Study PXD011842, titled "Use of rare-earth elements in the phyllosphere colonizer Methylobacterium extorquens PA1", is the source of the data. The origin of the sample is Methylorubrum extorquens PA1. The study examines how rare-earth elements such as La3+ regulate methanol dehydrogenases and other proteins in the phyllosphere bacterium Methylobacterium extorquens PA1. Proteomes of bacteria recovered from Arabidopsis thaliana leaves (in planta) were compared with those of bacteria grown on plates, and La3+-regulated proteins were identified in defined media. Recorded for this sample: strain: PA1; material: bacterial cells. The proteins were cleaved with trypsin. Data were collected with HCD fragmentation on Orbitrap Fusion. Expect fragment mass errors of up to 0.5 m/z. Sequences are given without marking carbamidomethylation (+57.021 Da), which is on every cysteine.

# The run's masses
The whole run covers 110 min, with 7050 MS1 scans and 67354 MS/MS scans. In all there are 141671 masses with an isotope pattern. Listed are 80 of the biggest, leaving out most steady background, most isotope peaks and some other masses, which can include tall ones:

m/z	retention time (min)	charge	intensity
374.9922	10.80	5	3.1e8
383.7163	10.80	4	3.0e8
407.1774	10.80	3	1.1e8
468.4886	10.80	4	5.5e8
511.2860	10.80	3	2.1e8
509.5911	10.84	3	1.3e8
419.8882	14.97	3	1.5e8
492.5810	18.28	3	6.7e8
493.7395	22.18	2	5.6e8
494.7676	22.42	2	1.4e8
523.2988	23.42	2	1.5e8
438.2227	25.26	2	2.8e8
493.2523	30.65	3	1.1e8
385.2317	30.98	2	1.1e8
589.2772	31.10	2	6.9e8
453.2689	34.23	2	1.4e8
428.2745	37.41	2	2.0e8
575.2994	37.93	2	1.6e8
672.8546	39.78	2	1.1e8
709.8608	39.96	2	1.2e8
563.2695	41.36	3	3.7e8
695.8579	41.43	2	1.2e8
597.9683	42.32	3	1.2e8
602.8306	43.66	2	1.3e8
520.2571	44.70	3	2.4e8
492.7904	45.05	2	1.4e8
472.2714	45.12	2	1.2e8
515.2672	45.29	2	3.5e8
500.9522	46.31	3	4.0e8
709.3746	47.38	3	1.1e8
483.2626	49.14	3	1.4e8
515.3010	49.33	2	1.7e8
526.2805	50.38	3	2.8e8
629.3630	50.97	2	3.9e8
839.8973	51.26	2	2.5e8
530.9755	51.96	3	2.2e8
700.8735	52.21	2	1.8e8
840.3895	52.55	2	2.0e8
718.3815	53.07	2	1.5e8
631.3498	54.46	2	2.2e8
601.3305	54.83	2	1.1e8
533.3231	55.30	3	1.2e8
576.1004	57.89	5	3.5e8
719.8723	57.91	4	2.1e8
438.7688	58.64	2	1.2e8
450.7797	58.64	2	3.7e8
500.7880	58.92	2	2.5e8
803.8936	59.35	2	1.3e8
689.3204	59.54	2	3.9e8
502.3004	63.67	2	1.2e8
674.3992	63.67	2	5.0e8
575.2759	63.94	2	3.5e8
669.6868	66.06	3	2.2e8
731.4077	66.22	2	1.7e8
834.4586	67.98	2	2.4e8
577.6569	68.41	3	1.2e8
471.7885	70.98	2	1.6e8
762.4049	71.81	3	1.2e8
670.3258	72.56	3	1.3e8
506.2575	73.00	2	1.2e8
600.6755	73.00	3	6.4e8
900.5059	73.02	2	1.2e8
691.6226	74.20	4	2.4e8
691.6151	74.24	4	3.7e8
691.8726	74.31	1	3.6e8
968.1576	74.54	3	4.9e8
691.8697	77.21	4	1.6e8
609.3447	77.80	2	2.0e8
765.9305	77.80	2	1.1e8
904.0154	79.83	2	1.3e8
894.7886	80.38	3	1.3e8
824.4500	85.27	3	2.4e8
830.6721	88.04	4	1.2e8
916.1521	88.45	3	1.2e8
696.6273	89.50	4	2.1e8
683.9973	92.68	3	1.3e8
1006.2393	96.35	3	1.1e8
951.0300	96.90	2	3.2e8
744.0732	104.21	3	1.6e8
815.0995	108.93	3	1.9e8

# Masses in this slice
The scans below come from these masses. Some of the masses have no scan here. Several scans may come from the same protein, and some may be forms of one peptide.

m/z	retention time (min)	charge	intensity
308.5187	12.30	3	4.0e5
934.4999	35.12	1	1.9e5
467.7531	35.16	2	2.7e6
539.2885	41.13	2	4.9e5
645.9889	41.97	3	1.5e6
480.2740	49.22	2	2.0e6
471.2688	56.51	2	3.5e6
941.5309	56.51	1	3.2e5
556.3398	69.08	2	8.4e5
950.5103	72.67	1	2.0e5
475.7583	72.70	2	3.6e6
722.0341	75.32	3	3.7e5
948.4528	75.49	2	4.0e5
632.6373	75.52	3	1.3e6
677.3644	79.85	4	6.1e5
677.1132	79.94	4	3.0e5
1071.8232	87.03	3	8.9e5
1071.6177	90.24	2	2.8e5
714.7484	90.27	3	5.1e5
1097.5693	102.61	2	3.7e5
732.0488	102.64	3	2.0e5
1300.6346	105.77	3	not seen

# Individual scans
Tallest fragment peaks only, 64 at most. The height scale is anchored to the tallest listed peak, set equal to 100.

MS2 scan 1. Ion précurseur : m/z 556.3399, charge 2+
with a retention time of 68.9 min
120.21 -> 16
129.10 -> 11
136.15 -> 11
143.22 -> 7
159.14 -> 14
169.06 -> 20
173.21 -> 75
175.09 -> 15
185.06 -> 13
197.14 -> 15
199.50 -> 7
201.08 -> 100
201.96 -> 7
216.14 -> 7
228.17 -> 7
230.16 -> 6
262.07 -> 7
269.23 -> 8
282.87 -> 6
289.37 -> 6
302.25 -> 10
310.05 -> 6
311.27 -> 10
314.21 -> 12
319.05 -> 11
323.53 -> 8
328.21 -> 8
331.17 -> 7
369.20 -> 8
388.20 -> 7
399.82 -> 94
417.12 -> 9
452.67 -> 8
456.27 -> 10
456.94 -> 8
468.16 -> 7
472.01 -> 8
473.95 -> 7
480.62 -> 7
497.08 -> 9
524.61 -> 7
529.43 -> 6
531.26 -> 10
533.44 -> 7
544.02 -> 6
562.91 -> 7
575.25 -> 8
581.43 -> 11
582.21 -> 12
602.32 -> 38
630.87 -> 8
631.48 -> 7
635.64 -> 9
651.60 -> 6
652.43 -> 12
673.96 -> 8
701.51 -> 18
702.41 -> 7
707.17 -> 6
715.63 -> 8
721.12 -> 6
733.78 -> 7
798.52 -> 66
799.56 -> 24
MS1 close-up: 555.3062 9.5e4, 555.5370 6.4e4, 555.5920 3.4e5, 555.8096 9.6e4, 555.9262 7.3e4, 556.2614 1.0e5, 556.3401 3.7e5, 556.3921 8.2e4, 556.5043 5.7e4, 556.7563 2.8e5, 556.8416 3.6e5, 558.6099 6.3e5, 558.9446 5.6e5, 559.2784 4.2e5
Fragment ions: y3 +LAK 331.17, y5 +EA 531.26, y6 +A 602.32, y7 +V 701.51, y8 +P 798.52, y8²⁺ 399.82, y9²⁺ +L 456.27, b2 +SL 201.08, b3 +L 314.21, b6 +PVA 581.43, y1-H2O 129.10, a2 173.21, y7 isotope 702.41, y8 isotope 799.56
Peptide candidates: {"SLLPVAEALAK": "almost certain"}
Protein: Molybdopterin molybdenumtransferase (KEC54_26730, A0AAX3WIS7, Methylorubrum extorquens)

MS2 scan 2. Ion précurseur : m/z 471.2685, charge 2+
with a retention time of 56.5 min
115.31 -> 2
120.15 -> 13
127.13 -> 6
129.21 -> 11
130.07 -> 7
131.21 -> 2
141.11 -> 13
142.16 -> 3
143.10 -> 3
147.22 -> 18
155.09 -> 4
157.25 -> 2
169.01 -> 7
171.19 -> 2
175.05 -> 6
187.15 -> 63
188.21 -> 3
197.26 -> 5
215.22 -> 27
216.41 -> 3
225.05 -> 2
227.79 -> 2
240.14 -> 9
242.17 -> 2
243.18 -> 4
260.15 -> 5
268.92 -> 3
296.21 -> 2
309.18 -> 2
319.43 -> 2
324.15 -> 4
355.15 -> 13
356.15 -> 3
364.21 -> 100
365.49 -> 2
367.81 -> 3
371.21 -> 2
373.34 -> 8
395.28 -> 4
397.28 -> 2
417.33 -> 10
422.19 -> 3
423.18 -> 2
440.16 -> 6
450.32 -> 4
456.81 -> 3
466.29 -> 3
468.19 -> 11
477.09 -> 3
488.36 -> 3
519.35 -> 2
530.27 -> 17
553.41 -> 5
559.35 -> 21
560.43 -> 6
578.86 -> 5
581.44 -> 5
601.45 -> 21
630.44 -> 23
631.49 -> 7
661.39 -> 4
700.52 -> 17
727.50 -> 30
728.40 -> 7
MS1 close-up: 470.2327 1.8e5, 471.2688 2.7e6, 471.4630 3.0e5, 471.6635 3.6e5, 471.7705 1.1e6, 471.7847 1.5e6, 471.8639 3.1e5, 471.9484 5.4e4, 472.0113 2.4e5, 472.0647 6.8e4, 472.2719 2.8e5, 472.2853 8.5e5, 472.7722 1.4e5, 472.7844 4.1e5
Fragment ions: y1 +K 147.22, y2 +L 260.15, y3 +I 373.34, y4 +D 488.36, y5 +A 559.35, y6 +A 630.44, y7 +P 727.50, y7²⁺ 364.21, b2 +DV 215.22, y1-H2O 129.21, y2-NH3 243.18, a2 187.15, y5 isotope 560.43, y6 isotope 631.49, y7 isotope 728.40
Peptide candidates: {"DVPAADILK": "almost certain"}
Protein: Phenylalanine--tRNA ligase beta subunit (pheT, A0AAX3WMI9, Methylorubrum extorquens)

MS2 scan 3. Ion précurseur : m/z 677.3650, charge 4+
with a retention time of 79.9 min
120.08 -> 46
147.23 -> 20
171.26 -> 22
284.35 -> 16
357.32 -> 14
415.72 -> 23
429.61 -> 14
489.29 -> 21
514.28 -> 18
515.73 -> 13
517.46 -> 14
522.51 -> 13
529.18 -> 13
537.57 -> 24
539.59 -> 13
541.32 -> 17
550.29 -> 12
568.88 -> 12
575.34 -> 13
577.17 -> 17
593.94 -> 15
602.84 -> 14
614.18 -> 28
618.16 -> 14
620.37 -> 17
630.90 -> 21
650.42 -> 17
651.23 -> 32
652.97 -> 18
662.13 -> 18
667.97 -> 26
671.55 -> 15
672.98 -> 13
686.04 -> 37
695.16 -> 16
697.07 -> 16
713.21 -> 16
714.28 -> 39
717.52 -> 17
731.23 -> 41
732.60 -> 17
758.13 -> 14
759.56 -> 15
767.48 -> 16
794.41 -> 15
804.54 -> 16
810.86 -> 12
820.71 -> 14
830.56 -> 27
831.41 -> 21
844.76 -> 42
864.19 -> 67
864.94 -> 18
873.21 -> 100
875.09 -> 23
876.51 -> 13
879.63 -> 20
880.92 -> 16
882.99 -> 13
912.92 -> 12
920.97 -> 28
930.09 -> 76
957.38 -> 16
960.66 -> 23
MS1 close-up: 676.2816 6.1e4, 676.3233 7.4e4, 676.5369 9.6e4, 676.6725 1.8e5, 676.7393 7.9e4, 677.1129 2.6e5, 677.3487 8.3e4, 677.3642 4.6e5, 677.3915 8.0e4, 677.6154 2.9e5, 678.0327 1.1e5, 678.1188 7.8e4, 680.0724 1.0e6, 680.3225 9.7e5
Fragment ions: y1 +K 147.23, y8 804.54, y9 +R 960.66, y10²⁺ +I 537.57, y13²⁺ +ALL 686.04, y15²⁺ +SE 794.41, y16²⁺ +T 844.76, y17²⁺ +G 873.21, parent-H2O⁴⁺ 672.98
Peptide candidates: {"QDSSMLSVLGTSEALLIRPPHASPAK via the M+1 peak": "almost certain"}
Protein: Molybdopterin molybdenumtransferase (KEC54_26730, A0AAX3WIS7, Methylorubrum extorquens)

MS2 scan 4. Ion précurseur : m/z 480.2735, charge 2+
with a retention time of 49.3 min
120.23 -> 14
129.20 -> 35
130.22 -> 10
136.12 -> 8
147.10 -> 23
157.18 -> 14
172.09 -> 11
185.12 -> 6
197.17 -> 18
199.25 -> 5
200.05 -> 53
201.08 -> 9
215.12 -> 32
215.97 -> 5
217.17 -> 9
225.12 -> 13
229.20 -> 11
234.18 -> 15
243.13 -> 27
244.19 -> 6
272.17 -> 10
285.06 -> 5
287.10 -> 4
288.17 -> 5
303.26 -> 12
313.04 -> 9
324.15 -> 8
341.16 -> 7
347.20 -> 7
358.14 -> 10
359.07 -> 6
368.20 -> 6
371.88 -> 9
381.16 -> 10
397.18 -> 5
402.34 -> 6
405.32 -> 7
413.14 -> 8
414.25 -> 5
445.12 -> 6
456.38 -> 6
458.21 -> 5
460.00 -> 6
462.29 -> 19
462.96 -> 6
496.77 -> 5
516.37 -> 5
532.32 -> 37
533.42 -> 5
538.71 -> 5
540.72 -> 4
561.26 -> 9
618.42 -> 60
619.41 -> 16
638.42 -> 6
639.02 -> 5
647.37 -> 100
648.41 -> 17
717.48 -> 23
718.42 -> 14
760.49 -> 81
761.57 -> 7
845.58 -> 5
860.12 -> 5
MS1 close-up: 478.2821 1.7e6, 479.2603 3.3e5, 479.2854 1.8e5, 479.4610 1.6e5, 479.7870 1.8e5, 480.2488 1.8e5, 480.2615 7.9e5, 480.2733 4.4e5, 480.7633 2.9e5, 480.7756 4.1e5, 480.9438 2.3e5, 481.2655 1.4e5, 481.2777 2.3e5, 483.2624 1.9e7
Fragment ions: y1 +K 147.10, y2 +S 234.18, y3 +L 347.20, y4 +D 462.29, y5 +V 561.26, y6 +G 618.42, y7 +V 717.48, b2 +EL 243.13, y1-H2O 129.20, y2-NH3 217.17, b2-H2O 225.12, b3-H2O 324.15, b4-H2O 381.16, a2 215.12, y6 isotope 619.41, y7 isotope 718.42
Peptide candidates: {"ELVGVDLSK": "almost certain"}
Protein: Ribonuclease D (KEC54_14155, A0AAX3W990, Methylorubrum extorquens)

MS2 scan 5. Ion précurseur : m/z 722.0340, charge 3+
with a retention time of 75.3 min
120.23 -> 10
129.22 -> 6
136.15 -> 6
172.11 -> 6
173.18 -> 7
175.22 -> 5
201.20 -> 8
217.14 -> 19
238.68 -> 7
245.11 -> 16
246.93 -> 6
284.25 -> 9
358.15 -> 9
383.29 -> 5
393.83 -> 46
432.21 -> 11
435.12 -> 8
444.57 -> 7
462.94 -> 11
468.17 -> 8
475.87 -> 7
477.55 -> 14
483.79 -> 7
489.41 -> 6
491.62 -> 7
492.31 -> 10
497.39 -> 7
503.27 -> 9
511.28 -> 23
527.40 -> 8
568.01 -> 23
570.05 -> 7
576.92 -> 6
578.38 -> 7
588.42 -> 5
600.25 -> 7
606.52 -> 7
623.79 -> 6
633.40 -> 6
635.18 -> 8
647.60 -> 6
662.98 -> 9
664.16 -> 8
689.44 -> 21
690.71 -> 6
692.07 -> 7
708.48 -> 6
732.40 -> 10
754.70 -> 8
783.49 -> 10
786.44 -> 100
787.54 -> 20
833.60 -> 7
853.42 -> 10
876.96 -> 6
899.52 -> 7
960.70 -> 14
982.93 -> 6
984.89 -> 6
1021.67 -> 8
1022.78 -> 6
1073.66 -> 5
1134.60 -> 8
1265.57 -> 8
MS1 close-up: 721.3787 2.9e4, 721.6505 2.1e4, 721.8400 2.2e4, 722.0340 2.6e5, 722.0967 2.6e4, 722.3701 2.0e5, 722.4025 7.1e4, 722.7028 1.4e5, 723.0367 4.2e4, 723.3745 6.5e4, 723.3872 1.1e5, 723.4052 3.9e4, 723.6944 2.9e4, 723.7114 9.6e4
Fragment ions: y1 +R 175.22, y4 +GSL 432.21, y5 +A 503.27, y7 +GE 689.44, y8 +P 786.44, y8²⁺ 393.83, y9 +I 899.52, y18²⁺ 960.70, b2 +MI 245.11, b11 1265.57, b11²⁺ 633.40, y3-NH3 358.15, a2 217.14, y8 isotope 787.54
Peptide candidates: {"MIPWEHLDTAAIPGEAGSLR": "highly likely"}
Protein: Spermidine synthase (KEC54_10645, A0AAX3WKH5, Methylorubrum extorquens)

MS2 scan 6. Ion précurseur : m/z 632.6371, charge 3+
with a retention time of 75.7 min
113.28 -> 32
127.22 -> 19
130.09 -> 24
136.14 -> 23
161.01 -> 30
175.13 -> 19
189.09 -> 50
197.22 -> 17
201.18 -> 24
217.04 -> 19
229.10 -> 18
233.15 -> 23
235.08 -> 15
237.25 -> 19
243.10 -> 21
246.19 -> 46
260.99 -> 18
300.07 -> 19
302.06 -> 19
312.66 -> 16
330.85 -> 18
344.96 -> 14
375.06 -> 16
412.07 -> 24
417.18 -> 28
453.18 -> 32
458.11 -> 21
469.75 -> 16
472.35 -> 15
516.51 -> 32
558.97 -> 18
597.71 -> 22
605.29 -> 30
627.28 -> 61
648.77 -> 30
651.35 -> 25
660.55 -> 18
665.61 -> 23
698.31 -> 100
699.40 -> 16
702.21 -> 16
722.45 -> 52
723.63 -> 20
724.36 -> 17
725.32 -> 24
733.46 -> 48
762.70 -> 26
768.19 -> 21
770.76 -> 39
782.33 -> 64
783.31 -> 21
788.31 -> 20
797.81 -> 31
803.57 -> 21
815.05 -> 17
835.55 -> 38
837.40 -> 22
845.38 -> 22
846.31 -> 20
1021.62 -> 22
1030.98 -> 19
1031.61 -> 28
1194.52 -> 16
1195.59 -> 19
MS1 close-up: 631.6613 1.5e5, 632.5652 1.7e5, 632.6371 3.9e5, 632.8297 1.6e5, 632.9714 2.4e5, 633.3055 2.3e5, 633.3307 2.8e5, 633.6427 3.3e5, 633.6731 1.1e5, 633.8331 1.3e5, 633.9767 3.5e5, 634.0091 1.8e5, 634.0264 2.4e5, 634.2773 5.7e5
Fragment ions: y1 +R 175.13, y2 +A 246.19, y5 +HED 627.28, y6 +A 698.31, y9 +SFV 1031.61, y9²⁺ 516.51, y10 +Y 1194.52, y10²⁺ 597.71, y13²⁺ +AVT 733.46, y14²⁺ +E 797.81, b2 +GM 189.09, b3 +L 302.06, a2 161.01, Y immonium 136.14, y6 isotope 699.40
Peptide candidates: {"GMLEAVTYSFVAHEDAR": "almost certain"}
Protein: Phenylalanine--tRNA ligase beta subunit (pheT, A0AAX3WMI9, Methylorubrum extorquens)

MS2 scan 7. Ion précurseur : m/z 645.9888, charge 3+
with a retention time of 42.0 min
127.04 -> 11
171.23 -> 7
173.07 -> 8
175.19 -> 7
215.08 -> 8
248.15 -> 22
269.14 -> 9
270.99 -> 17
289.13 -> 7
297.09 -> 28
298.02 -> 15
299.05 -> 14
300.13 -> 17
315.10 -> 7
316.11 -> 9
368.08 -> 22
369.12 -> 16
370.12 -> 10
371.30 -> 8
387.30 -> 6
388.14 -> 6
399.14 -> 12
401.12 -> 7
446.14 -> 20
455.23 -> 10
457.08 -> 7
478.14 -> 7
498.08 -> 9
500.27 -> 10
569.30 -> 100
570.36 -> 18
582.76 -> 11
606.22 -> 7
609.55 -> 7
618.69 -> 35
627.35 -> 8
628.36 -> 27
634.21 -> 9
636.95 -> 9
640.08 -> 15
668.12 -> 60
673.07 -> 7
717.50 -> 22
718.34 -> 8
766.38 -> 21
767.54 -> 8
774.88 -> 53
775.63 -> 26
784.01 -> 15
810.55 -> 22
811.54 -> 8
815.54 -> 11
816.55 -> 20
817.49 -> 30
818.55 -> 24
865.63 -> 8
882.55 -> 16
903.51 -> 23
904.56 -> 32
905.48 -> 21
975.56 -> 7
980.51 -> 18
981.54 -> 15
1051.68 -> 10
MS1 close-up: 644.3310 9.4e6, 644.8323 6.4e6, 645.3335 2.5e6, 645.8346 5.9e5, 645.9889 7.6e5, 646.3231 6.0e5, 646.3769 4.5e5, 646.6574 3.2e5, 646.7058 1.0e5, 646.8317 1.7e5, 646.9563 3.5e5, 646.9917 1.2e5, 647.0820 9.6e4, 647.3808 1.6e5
Fragment ions: y1 +R 175.19, y3 +PE 401.12, y5 +PA 569.30, y9²⁺ 498.08, y11²⁺ +QI 618.69, y12²⁺ +V 668.12, y13²⁺ +V 717.50, y14²⁺ +D 774.88, y15²⁺ +A 810.55, y17²⁺ +GS 882.55, b2 +GD 173.07, b5 +GSA 388.14, y4-NH3 455.23, y11-H2O²⁺ 609.55, a4 289.13, parent-H2O³⁺ 640.08, y5 isotope 570.36
Peptide candidates: {"GDGSADVVQIRPGDPAPER": "almost certain"}
Protein: Ribonuclease D (KEC54_14155, A0AAX3W990, Methylorubrum extorquens)

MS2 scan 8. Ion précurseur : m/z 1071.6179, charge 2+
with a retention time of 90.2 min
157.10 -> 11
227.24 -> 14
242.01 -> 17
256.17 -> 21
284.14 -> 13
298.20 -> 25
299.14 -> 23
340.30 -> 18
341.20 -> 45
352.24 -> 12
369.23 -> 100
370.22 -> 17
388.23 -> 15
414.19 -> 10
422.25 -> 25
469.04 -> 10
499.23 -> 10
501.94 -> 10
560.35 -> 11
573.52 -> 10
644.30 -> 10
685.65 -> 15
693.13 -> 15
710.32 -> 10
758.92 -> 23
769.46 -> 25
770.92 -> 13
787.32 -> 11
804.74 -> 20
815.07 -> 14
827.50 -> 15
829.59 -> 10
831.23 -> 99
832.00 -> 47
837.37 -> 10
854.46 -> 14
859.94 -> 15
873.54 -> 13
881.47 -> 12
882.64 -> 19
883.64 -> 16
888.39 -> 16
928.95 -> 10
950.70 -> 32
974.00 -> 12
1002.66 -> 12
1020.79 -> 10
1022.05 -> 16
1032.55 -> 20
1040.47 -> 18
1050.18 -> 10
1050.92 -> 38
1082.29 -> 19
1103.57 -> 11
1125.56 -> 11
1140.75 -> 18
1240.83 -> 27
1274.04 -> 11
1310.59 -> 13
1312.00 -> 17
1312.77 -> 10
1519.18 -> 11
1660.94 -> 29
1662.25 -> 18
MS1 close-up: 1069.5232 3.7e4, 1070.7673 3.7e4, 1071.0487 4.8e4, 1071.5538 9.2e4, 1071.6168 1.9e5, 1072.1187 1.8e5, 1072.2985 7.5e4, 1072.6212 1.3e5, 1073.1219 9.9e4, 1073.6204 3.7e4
Fragment ions: y8 769.46, y9 +I 882.64, y11 +EE 1140.75, y13 +AV 1310.59, y17 1660.94, y17²⁺ 831.23, b2 +IL 227.24, b3 +A 298.20, b4 +A 369.23, b11 1002.66, y1-H2O 157.10, a4 341.20, b4 isotope 370.22
Peptide candidates: {"ILAAIPGPVAVEEIPIAQGAGR": "highly likely"}
Protein: Molybdopterin molybdenumtransferase (KEC54_26730, A0AAX3WIS7, Methylorubrum extorquens)

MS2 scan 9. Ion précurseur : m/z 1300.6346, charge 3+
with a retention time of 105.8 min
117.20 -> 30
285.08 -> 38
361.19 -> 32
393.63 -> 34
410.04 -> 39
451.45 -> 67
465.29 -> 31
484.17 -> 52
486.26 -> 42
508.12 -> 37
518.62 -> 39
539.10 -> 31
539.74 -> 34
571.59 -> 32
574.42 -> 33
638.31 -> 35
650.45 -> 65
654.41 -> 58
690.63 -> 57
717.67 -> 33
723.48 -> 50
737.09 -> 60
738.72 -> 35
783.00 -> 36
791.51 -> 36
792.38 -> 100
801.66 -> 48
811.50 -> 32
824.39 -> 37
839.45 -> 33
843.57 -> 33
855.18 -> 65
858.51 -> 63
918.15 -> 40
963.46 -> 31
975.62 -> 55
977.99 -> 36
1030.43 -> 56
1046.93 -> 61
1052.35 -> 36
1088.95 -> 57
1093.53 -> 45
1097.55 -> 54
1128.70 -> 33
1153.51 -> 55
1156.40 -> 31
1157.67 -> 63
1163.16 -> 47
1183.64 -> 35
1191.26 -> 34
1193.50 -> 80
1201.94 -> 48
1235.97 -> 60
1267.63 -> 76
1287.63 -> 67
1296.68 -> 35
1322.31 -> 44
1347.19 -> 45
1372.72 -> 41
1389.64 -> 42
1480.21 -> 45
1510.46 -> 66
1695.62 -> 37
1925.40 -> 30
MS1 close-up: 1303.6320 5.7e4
Fragment ions: nothing assigned
Peptide candidates: unidentified

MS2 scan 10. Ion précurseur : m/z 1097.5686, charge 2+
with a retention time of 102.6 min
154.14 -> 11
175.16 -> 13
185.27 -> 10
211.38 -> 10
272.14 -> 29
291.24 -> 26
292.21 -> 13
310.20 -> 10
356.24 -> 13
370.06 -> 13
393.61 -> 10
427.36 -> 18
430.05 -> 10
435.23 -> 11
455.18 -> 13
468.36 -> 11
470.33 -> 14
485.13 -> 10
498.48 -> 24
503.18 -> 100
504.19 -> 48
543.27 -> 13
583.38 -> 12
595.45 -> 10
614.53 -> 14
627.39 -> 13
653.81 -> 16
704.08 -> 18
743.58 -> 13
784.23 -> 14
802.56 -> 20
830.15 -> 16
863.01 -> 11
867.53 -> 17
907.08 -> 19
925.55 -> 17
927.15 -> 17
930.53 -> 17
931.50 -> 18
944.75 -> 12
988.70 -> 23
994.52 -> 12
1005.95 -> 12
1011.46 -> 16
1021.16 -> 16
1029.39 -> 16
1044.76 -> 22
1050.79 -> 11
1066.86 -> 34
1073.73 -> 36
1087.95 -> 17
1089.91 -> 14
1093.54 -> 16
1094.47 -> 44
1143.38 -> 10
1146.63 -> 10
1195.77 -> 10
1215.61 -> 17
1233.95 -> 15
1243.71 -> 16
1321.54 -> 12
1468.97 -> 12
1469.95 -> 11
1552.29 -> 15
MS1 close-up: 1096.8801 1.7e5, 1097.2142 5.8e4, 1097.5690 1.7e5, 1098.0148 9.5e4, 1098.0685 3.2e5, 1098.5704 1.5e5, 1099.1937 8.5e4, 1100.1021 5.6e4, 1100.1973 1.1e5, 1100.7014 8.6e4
Fragment ions: y3 +GSK 291.24, y5 +PD 503.18, y10 930.53, y11 +Y 1093.54, y13 +DL 1321.54, y14 +F 1468.97, b5 498.48, b6 +E 627.39, b9 +VFD 988.70, b3-H2O 310.20, a5 470.33, a10 1073.73, y14 isotope 1469.95
Peptide candidates: {"LITGIEVFDLYEGAGIPDGSK": "highly likely"}
Protein: Phenylalanine--tRNA ligase beta subunit (pheT, A0AAX3WMI9, Methylorubrum extorquens)

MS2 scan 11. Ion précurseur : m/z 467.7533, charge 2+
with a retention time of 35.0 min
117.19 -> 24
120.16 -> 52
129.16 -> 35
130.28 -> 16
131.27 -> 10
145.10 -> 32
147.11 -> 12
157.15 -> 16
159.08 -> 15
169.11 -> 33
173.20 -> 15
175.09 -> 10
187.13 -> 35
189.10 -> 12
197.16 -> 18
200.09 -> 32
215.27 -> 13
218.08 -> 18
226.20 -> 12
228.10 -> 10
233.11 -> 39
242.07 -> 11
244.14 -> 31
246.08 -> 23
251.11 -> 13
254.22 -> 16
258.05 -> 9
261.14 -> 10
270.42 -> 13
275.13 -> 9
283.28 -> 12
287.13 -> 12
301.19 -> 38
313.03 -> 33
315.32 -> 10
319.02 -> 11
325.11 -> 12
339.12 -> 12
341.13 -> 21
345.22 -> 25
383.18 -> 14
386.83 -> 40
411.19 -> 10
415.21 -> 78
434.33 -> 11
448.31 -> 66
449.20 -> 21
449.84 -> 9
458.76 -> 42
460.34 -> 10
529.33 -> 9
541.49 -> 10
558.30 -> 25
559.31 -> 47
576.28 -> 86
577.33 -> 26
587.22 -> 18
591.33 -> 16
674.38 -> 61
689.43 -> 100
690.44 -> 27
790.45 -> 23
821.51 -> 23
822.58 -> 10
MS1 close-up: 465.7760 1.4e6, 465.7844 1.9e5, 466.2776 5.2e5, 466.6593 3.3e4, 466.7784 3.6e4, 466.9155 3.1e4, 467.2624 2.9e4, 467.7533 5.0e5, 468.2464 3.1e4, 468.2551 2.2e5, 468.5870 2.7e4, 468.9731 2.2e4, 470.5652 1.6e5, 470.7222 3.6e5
Fragment ions: y1 +K 147.11, y2 +P 244.14, y3 +G 301.19, y4 +F 448.31, y5 +Q 576.28, y6 +L 689.43, y6²⁺ 345.22, y7 +T 790.45, b2 +SG 145.10, b3 +T 246.08, y1-H2O 129.16, y2-H2O 226.20, b3-H2O 228.10, b4-H2O 341.13, a3 218.08, parent-H2O²⁺ 458.76, F immonium 120.16, y4 isotope 449.20, y5 isotope 577.33, y6 isotope 690.44
Peptide candidates: {"SGTLQFGPK": "almost certain"}
Protein: Phenylalanine--tRNA ligase beta subunit (pheT, A0AAX3WMI9, Methylorubrum extorquens)

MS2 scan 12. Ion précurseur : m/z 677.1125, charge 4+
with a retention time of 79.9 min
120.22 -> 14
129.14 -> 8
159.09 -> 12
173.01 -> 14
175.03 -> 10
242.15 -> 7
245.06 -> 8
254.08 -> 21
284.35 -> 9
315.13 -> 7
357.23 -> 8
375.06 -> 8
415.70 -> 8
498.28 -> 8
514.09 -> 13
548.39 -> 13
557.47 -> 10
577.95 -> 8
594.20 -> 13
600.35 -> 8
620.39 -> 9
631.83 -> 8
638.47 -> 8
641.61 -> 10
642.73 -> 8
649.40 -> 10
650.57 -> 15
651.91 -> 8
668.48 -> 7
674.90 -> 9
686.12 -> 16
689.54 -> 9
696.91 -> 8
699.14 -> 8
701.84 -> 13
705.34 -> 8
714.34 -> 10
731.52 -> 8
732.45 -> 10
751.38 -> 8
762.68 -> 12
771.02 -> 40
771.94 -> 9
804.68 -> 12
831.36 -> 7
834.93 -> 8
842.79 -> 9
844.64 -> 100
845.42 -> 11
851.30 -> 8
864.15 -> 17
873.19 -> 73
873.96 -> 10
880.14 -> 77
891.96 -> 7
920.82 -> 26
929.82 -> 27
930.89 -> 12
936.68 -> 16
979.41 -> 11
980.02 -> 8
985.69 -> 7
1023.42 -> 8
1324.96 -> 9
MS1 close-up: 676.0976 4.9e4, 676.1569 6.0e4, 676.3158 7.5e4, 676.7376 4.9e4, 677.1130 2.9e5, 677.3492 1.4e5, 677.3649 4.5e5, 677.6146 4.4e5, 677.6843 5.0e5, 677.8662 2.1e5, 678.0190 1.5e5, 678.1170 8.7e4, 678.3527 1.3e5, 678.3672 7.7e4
Fragment ions: y3 +PAK 315.13, y8 804.68, y11²⁺ +LIR 594.20, y12²⁺ +L 650.57, y13²⁺ +A 686.12, y16²⁺ +TSE 844.64, y17²⁺ +G 873.19, y18²⁺ +L 929.82, y18³⁺ 620.39, y19²⁺ +V 979.41, b13²⁺ 668.48, y1-H2O 129.14, b8-NH3 831.36, b15-H2O²⁺ 751.38
Peptide candidates: {"QDSSMLSVLGTSEALLIRPPHASPAK": "highly likely"}
Protein: Molybdopterin molybdenumtransferase (KEC54_26730, A0AAX3WIS7, Methylorubrum extorquens)

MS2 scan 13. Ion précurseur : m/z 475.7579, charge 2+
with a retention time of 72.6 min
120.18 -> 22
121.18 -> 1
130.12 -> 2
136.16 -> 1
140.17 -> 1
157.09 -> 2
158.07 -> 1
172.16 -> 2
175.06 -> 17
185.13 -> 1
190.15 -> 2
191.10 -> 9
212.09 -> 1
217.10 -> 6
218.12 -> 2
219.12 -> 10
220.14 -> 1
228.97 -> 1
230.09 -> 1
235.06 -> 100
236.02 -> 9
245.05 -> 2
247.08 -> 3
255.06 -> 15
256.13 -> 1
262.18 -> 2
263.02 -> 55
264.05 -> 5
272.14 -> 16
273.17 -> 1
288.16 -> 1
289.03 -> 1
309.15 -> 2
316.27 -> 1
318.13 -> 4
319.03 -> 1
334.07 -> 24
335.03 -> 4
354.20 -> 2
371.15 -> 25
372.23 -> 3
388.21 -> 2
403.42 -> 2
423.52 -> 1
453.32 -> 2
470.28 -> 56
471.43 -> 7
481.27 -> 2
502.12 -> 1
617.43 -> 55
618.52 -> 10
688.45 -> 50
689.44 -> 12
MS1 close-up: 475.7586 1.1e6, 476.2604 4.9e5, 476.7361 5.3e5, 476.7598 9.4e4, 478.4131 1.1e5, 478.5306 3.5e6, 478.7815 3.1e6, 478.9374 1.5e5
Fragment ions: y1 +R 175.06, y2 +P 272.14, y3 +V 371.15, y4 +V 470.28, y5 +F 617.43, y5²⁺ 309.15, y6 +A 688.45, b2 +DF 263.02, b3 +A 334.07, y2-NH3 255.06, y3-NH3 354.20, b2-H2O 245.05, a2 235.06, F immonium 120.18, y3 isotope 372.23, y4 isotope 471.43, y5 isotope 618.52, y6 isotope 689.44
Peptide candidates: {"DFAFVVPR": "almost certain"}
Protein: Phenylalanine--tRNA ligase beta subunit (pheT, A0AAX3WMI9, Methylorubrum extorquens)

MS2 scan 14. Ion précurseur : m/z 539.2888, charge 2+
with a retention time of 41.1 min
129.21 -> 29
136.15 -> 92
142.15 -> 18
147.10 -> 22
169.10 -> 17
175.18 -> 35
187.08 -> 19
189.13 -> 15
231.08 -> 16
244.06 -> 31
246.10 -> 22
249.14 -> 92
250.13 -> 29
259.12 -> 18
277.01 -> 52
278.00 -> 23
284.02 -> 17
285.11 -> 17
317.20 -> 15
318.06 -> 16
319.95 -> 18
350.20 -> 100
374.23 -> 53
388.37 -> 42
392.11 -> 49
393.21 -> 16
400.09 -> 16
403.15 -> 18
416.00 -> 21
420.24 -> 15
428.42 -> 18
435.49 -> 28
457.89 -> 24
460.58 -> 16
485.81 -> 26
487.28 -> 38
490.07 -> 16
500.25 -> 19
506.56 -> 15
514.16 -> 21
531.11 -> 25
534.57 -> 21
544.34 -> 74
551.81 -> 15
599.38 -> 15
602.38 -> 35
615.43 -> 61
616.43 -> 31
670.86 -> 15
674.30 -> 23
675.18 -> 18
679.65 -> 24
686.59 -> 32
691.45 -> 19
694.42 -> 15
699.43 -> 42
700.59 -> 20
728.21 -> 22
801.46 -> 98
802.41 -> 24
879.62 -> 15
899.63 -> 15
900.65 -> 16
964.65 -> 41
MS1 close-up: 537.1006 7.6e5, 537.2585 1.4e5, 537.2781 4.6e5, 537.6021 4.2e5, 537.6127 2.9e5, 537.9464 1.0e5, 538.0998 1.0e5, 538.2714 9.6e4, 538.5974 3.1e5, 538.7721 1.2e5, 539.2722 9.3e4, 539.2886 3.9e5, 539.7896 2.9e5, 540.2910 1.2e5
Fragment ions: y1 +R 175.18, y2 +A 246.10, y3 +A 317.20, y4 +G 374.23, y5 +L 487.28, y5²⁺ 244.06, y6 +G 544.34, y7 +A 615.43, y8 +A 686.59, y9 +D 801.46, y10 +Y 964.65, b3 +LYD 392.11, b2-H2O 259.12, a2 249.14, Y immonium 136.15, b3 isotope 393.21, y7 isotope 616.43, y9 isotope 802.41
Peptide candidates: {"LYDAAGLGAAR": "almost certain"}
Protein: Spermidine synthase (KEC54_10645, A0AAX3WKH5, Methylorubrum extorquens)

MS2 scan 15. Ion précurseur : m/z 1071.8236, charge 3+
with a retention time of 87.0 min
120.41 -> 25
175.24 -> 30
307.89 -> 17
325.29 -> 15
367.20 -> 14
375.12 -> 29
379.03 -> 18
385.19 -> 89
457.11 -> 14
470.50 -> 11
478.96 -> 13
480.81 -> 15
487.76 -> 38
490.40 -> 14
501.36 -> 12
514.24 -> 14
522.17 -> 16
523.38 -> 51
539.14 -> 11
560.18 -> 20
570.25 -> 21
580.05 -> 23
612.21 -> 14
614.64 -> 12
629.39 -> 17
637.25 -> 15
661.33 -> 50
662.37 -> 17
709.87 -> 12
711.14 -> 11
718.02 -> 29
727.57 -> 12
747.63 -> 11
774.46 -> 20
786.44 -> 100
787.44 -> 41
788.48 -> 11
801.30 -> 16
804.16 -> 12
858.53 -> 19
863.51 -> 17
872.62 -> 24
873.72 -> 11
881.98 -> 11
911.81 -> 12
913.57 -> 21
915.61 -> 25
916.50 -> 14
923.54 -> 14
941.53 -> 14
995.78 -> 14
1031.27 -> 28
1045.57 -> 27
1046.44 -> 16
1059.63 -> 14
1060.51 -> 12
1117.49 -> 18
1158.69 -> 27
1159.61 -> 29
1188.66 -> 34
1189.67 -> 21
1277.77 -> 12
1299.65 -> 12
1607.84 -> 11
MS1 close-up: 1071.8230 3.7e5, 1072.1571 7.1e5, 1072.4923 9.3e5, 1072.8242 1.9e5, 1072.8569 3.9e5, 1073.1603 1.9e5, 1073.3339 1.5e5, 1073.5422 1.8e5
Fragment ions: y1 +R 175.24, y3 +SL 375.12, y5 +GQ 560.18, y7 +PE 786.44, y8 +E 915.61, y10 +SD 1117.49, y11 +A 1188.66, b4 457.11, b5 +G 514.24, b6 +F 661.33, b9²⁺ +PDT 487.76, b10 +A 1045.57, b10²⁺ 523.38, b11 +L 1158.69, b11²⁺ 580.05, b13²⁺ +FE 718.02, b6 isotope 662.37, y7 isotope 787.44, y8 isotope 916.50, b10 isotope 1046.44, y11 isotope 1189.67
Peptide candidates: {"NADRGFPDTALFEVGQCFASDEPEGQSLR": "almost certain"}
Protein: Phenylalanine--tRNA ligase beta subunit (pheT, A0AAX3WMI9, Methylorubrum extorquens)

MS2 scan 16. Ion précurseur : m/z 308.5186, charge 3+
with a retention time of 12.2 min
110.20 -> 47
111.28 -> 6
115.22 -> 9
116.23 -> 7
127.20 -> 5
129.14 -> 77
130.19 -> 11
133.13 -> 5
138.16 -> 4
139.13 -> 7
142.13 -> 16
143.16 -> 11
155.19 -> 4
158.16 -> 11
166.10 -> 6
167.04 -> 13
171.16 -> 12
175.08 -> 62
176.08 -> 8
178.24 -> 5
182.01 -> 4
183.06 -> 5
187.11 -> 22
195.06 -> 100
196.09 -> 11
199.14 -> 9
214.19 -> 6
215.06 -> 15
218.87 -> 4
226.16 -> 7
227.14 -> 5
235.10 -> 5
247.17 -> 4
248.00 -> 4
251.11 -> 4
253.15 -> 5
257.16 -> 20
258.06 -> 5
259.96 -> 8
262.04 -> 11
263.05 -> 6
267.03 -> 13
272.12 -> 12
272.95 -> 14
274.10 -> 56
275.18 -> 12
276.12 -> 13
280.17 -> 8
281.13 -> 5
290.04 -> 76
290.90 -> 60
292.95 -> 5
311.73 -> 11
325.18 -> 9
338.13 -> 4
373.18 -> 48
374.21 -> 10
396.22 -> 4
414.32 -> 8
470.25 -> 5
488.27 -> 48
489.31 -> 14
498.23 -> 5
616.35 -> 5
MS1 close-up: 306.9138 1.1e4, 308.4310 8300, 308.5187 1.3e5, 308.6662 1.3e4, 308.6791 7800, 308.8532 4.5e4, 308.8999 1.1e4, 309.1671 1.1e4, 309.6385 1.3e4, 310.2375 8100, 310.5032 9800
Fragment ions: y1 +R 175.08, y2 +V 274.10, y3 +V 373.18, y3²⁺ 187.11, y4 +D 488.27, y5 +K 616.35, b2 +HG 195.06, b5²⁺ +LKD 276.12, y2-NH3 257.16, a2 167.04, a3 280.17, H immonium 110.20, y3 isotope 374.21, y4 isotope 489.31
Peptide candidates: {"HGLKDVVR": "almost certain"}
Protein: Ribonuclease D (KEC54_14155, A0AAX3W990, Methylorubrum extorquens)

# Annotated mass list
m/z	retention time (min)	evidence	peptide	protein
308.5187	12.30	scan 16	HGLKDVVR	Ribonuclease D (A0AAX3W990)
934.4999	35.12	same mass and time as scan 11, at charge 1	SGTLQFGPK	pheT
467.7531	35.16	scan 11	SGTLQFGPK	pheT
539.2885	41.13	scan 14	LYDAAGLGAAR	Spermidine synthase (A0AAX3WKH5)
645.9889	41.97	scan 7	GDGSADVVQIRPGDPAPER	Ribonuclease D (A0AAX3W990)
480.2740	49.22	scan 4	ELVGVDLSK	Ribonuclease D (A0AAX3W990)
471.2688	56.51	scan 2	DVPAADILK	pheT
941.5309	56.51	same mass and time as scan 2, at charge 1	DVPAADILK	pheT
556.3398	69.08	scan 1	SLLPVAEALAK	Molybdopterin molybdenumtransferase (A0AAX3WIS7)
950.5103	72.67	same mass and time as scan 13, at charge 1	DFAFVVPR	pheT
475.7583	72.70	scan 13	DFAFVVPR	pheT
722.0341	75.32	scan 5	MIPWEHLDTAAIPGEAGSLR	Spermidine synthase (A0AAX3WKH5)
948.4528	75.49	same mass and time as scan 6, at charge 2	GMLEAVTYSFVAHEDAR	pheT
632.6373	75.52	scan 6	GMLEAVTYSFVAHEDAR	pheT
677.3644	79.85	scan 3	QDSSMLSVLGTSEALLIRPPHASPAK via the M+1 peak	Molybdopterin molybdenumtransferase (A0AAX3WIS7)
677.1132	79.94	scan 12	QDSSMLSVLGTSEALLIRPPHASPAK	Molybdopterin molybdenumtransferase (A0AAX3WIS7)
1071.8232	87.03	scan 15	NADRGFPDTALFEVGQCFASDEPEGQSLR	pheT
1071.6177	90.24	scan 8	ILAAIPGPVAVEEIPIAQGAGR	Molybdopterin molybdenumtransferase (A0AAX3WIS7)
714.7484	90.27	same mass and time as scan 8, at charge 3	ILAAIPGPVAVEEIPIAQGAGR	Molybdopterin molybdenumtransferase (A0AAX3WIS7)
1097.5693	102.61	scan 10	LITGIEVFDLYEGAGIPDGSK	pheT
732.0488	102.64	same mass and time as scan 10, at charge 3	LITGIEVFDLYEGAGIPDGSK	pheT
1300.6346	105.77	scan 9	no label	-

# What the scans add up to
- Scans 1, 3, 8 and 12: 3 peptides of Molybdopterin molybdenumtransferase (KEC54_26730, A0AAX3WIS7, Methylorubrum extorquens). These scans cover residues 2-34 and 368-393 of its 408 residues.
- Scans 2, 6, 10, 11, 13 and 15: 6 peptides of Phenylalanine--tRNA ligase beta subunit (pheT, A0AAX3WMI9, Methylorubrum extorquens). These scans cover residues 511-527, 564-592, 655-663, 721-737 and 746-766 of its 807 residues.
- Scans 4, 7 and 16: 3 peptides of Ribonuclease D (KEC54_14155, A0AAX3W990, Methylorubrum extorquens). These scans cover residues 49-67 and 119-135 of its 209 residues.
- Scans 5 and 14: 2 peptides of Spermidine synthase (KEC54_10645, A0AAX3WKH5, Methylorubrum extorquens). These scans cover residues 1-20 and 159-169 of its 222 residues.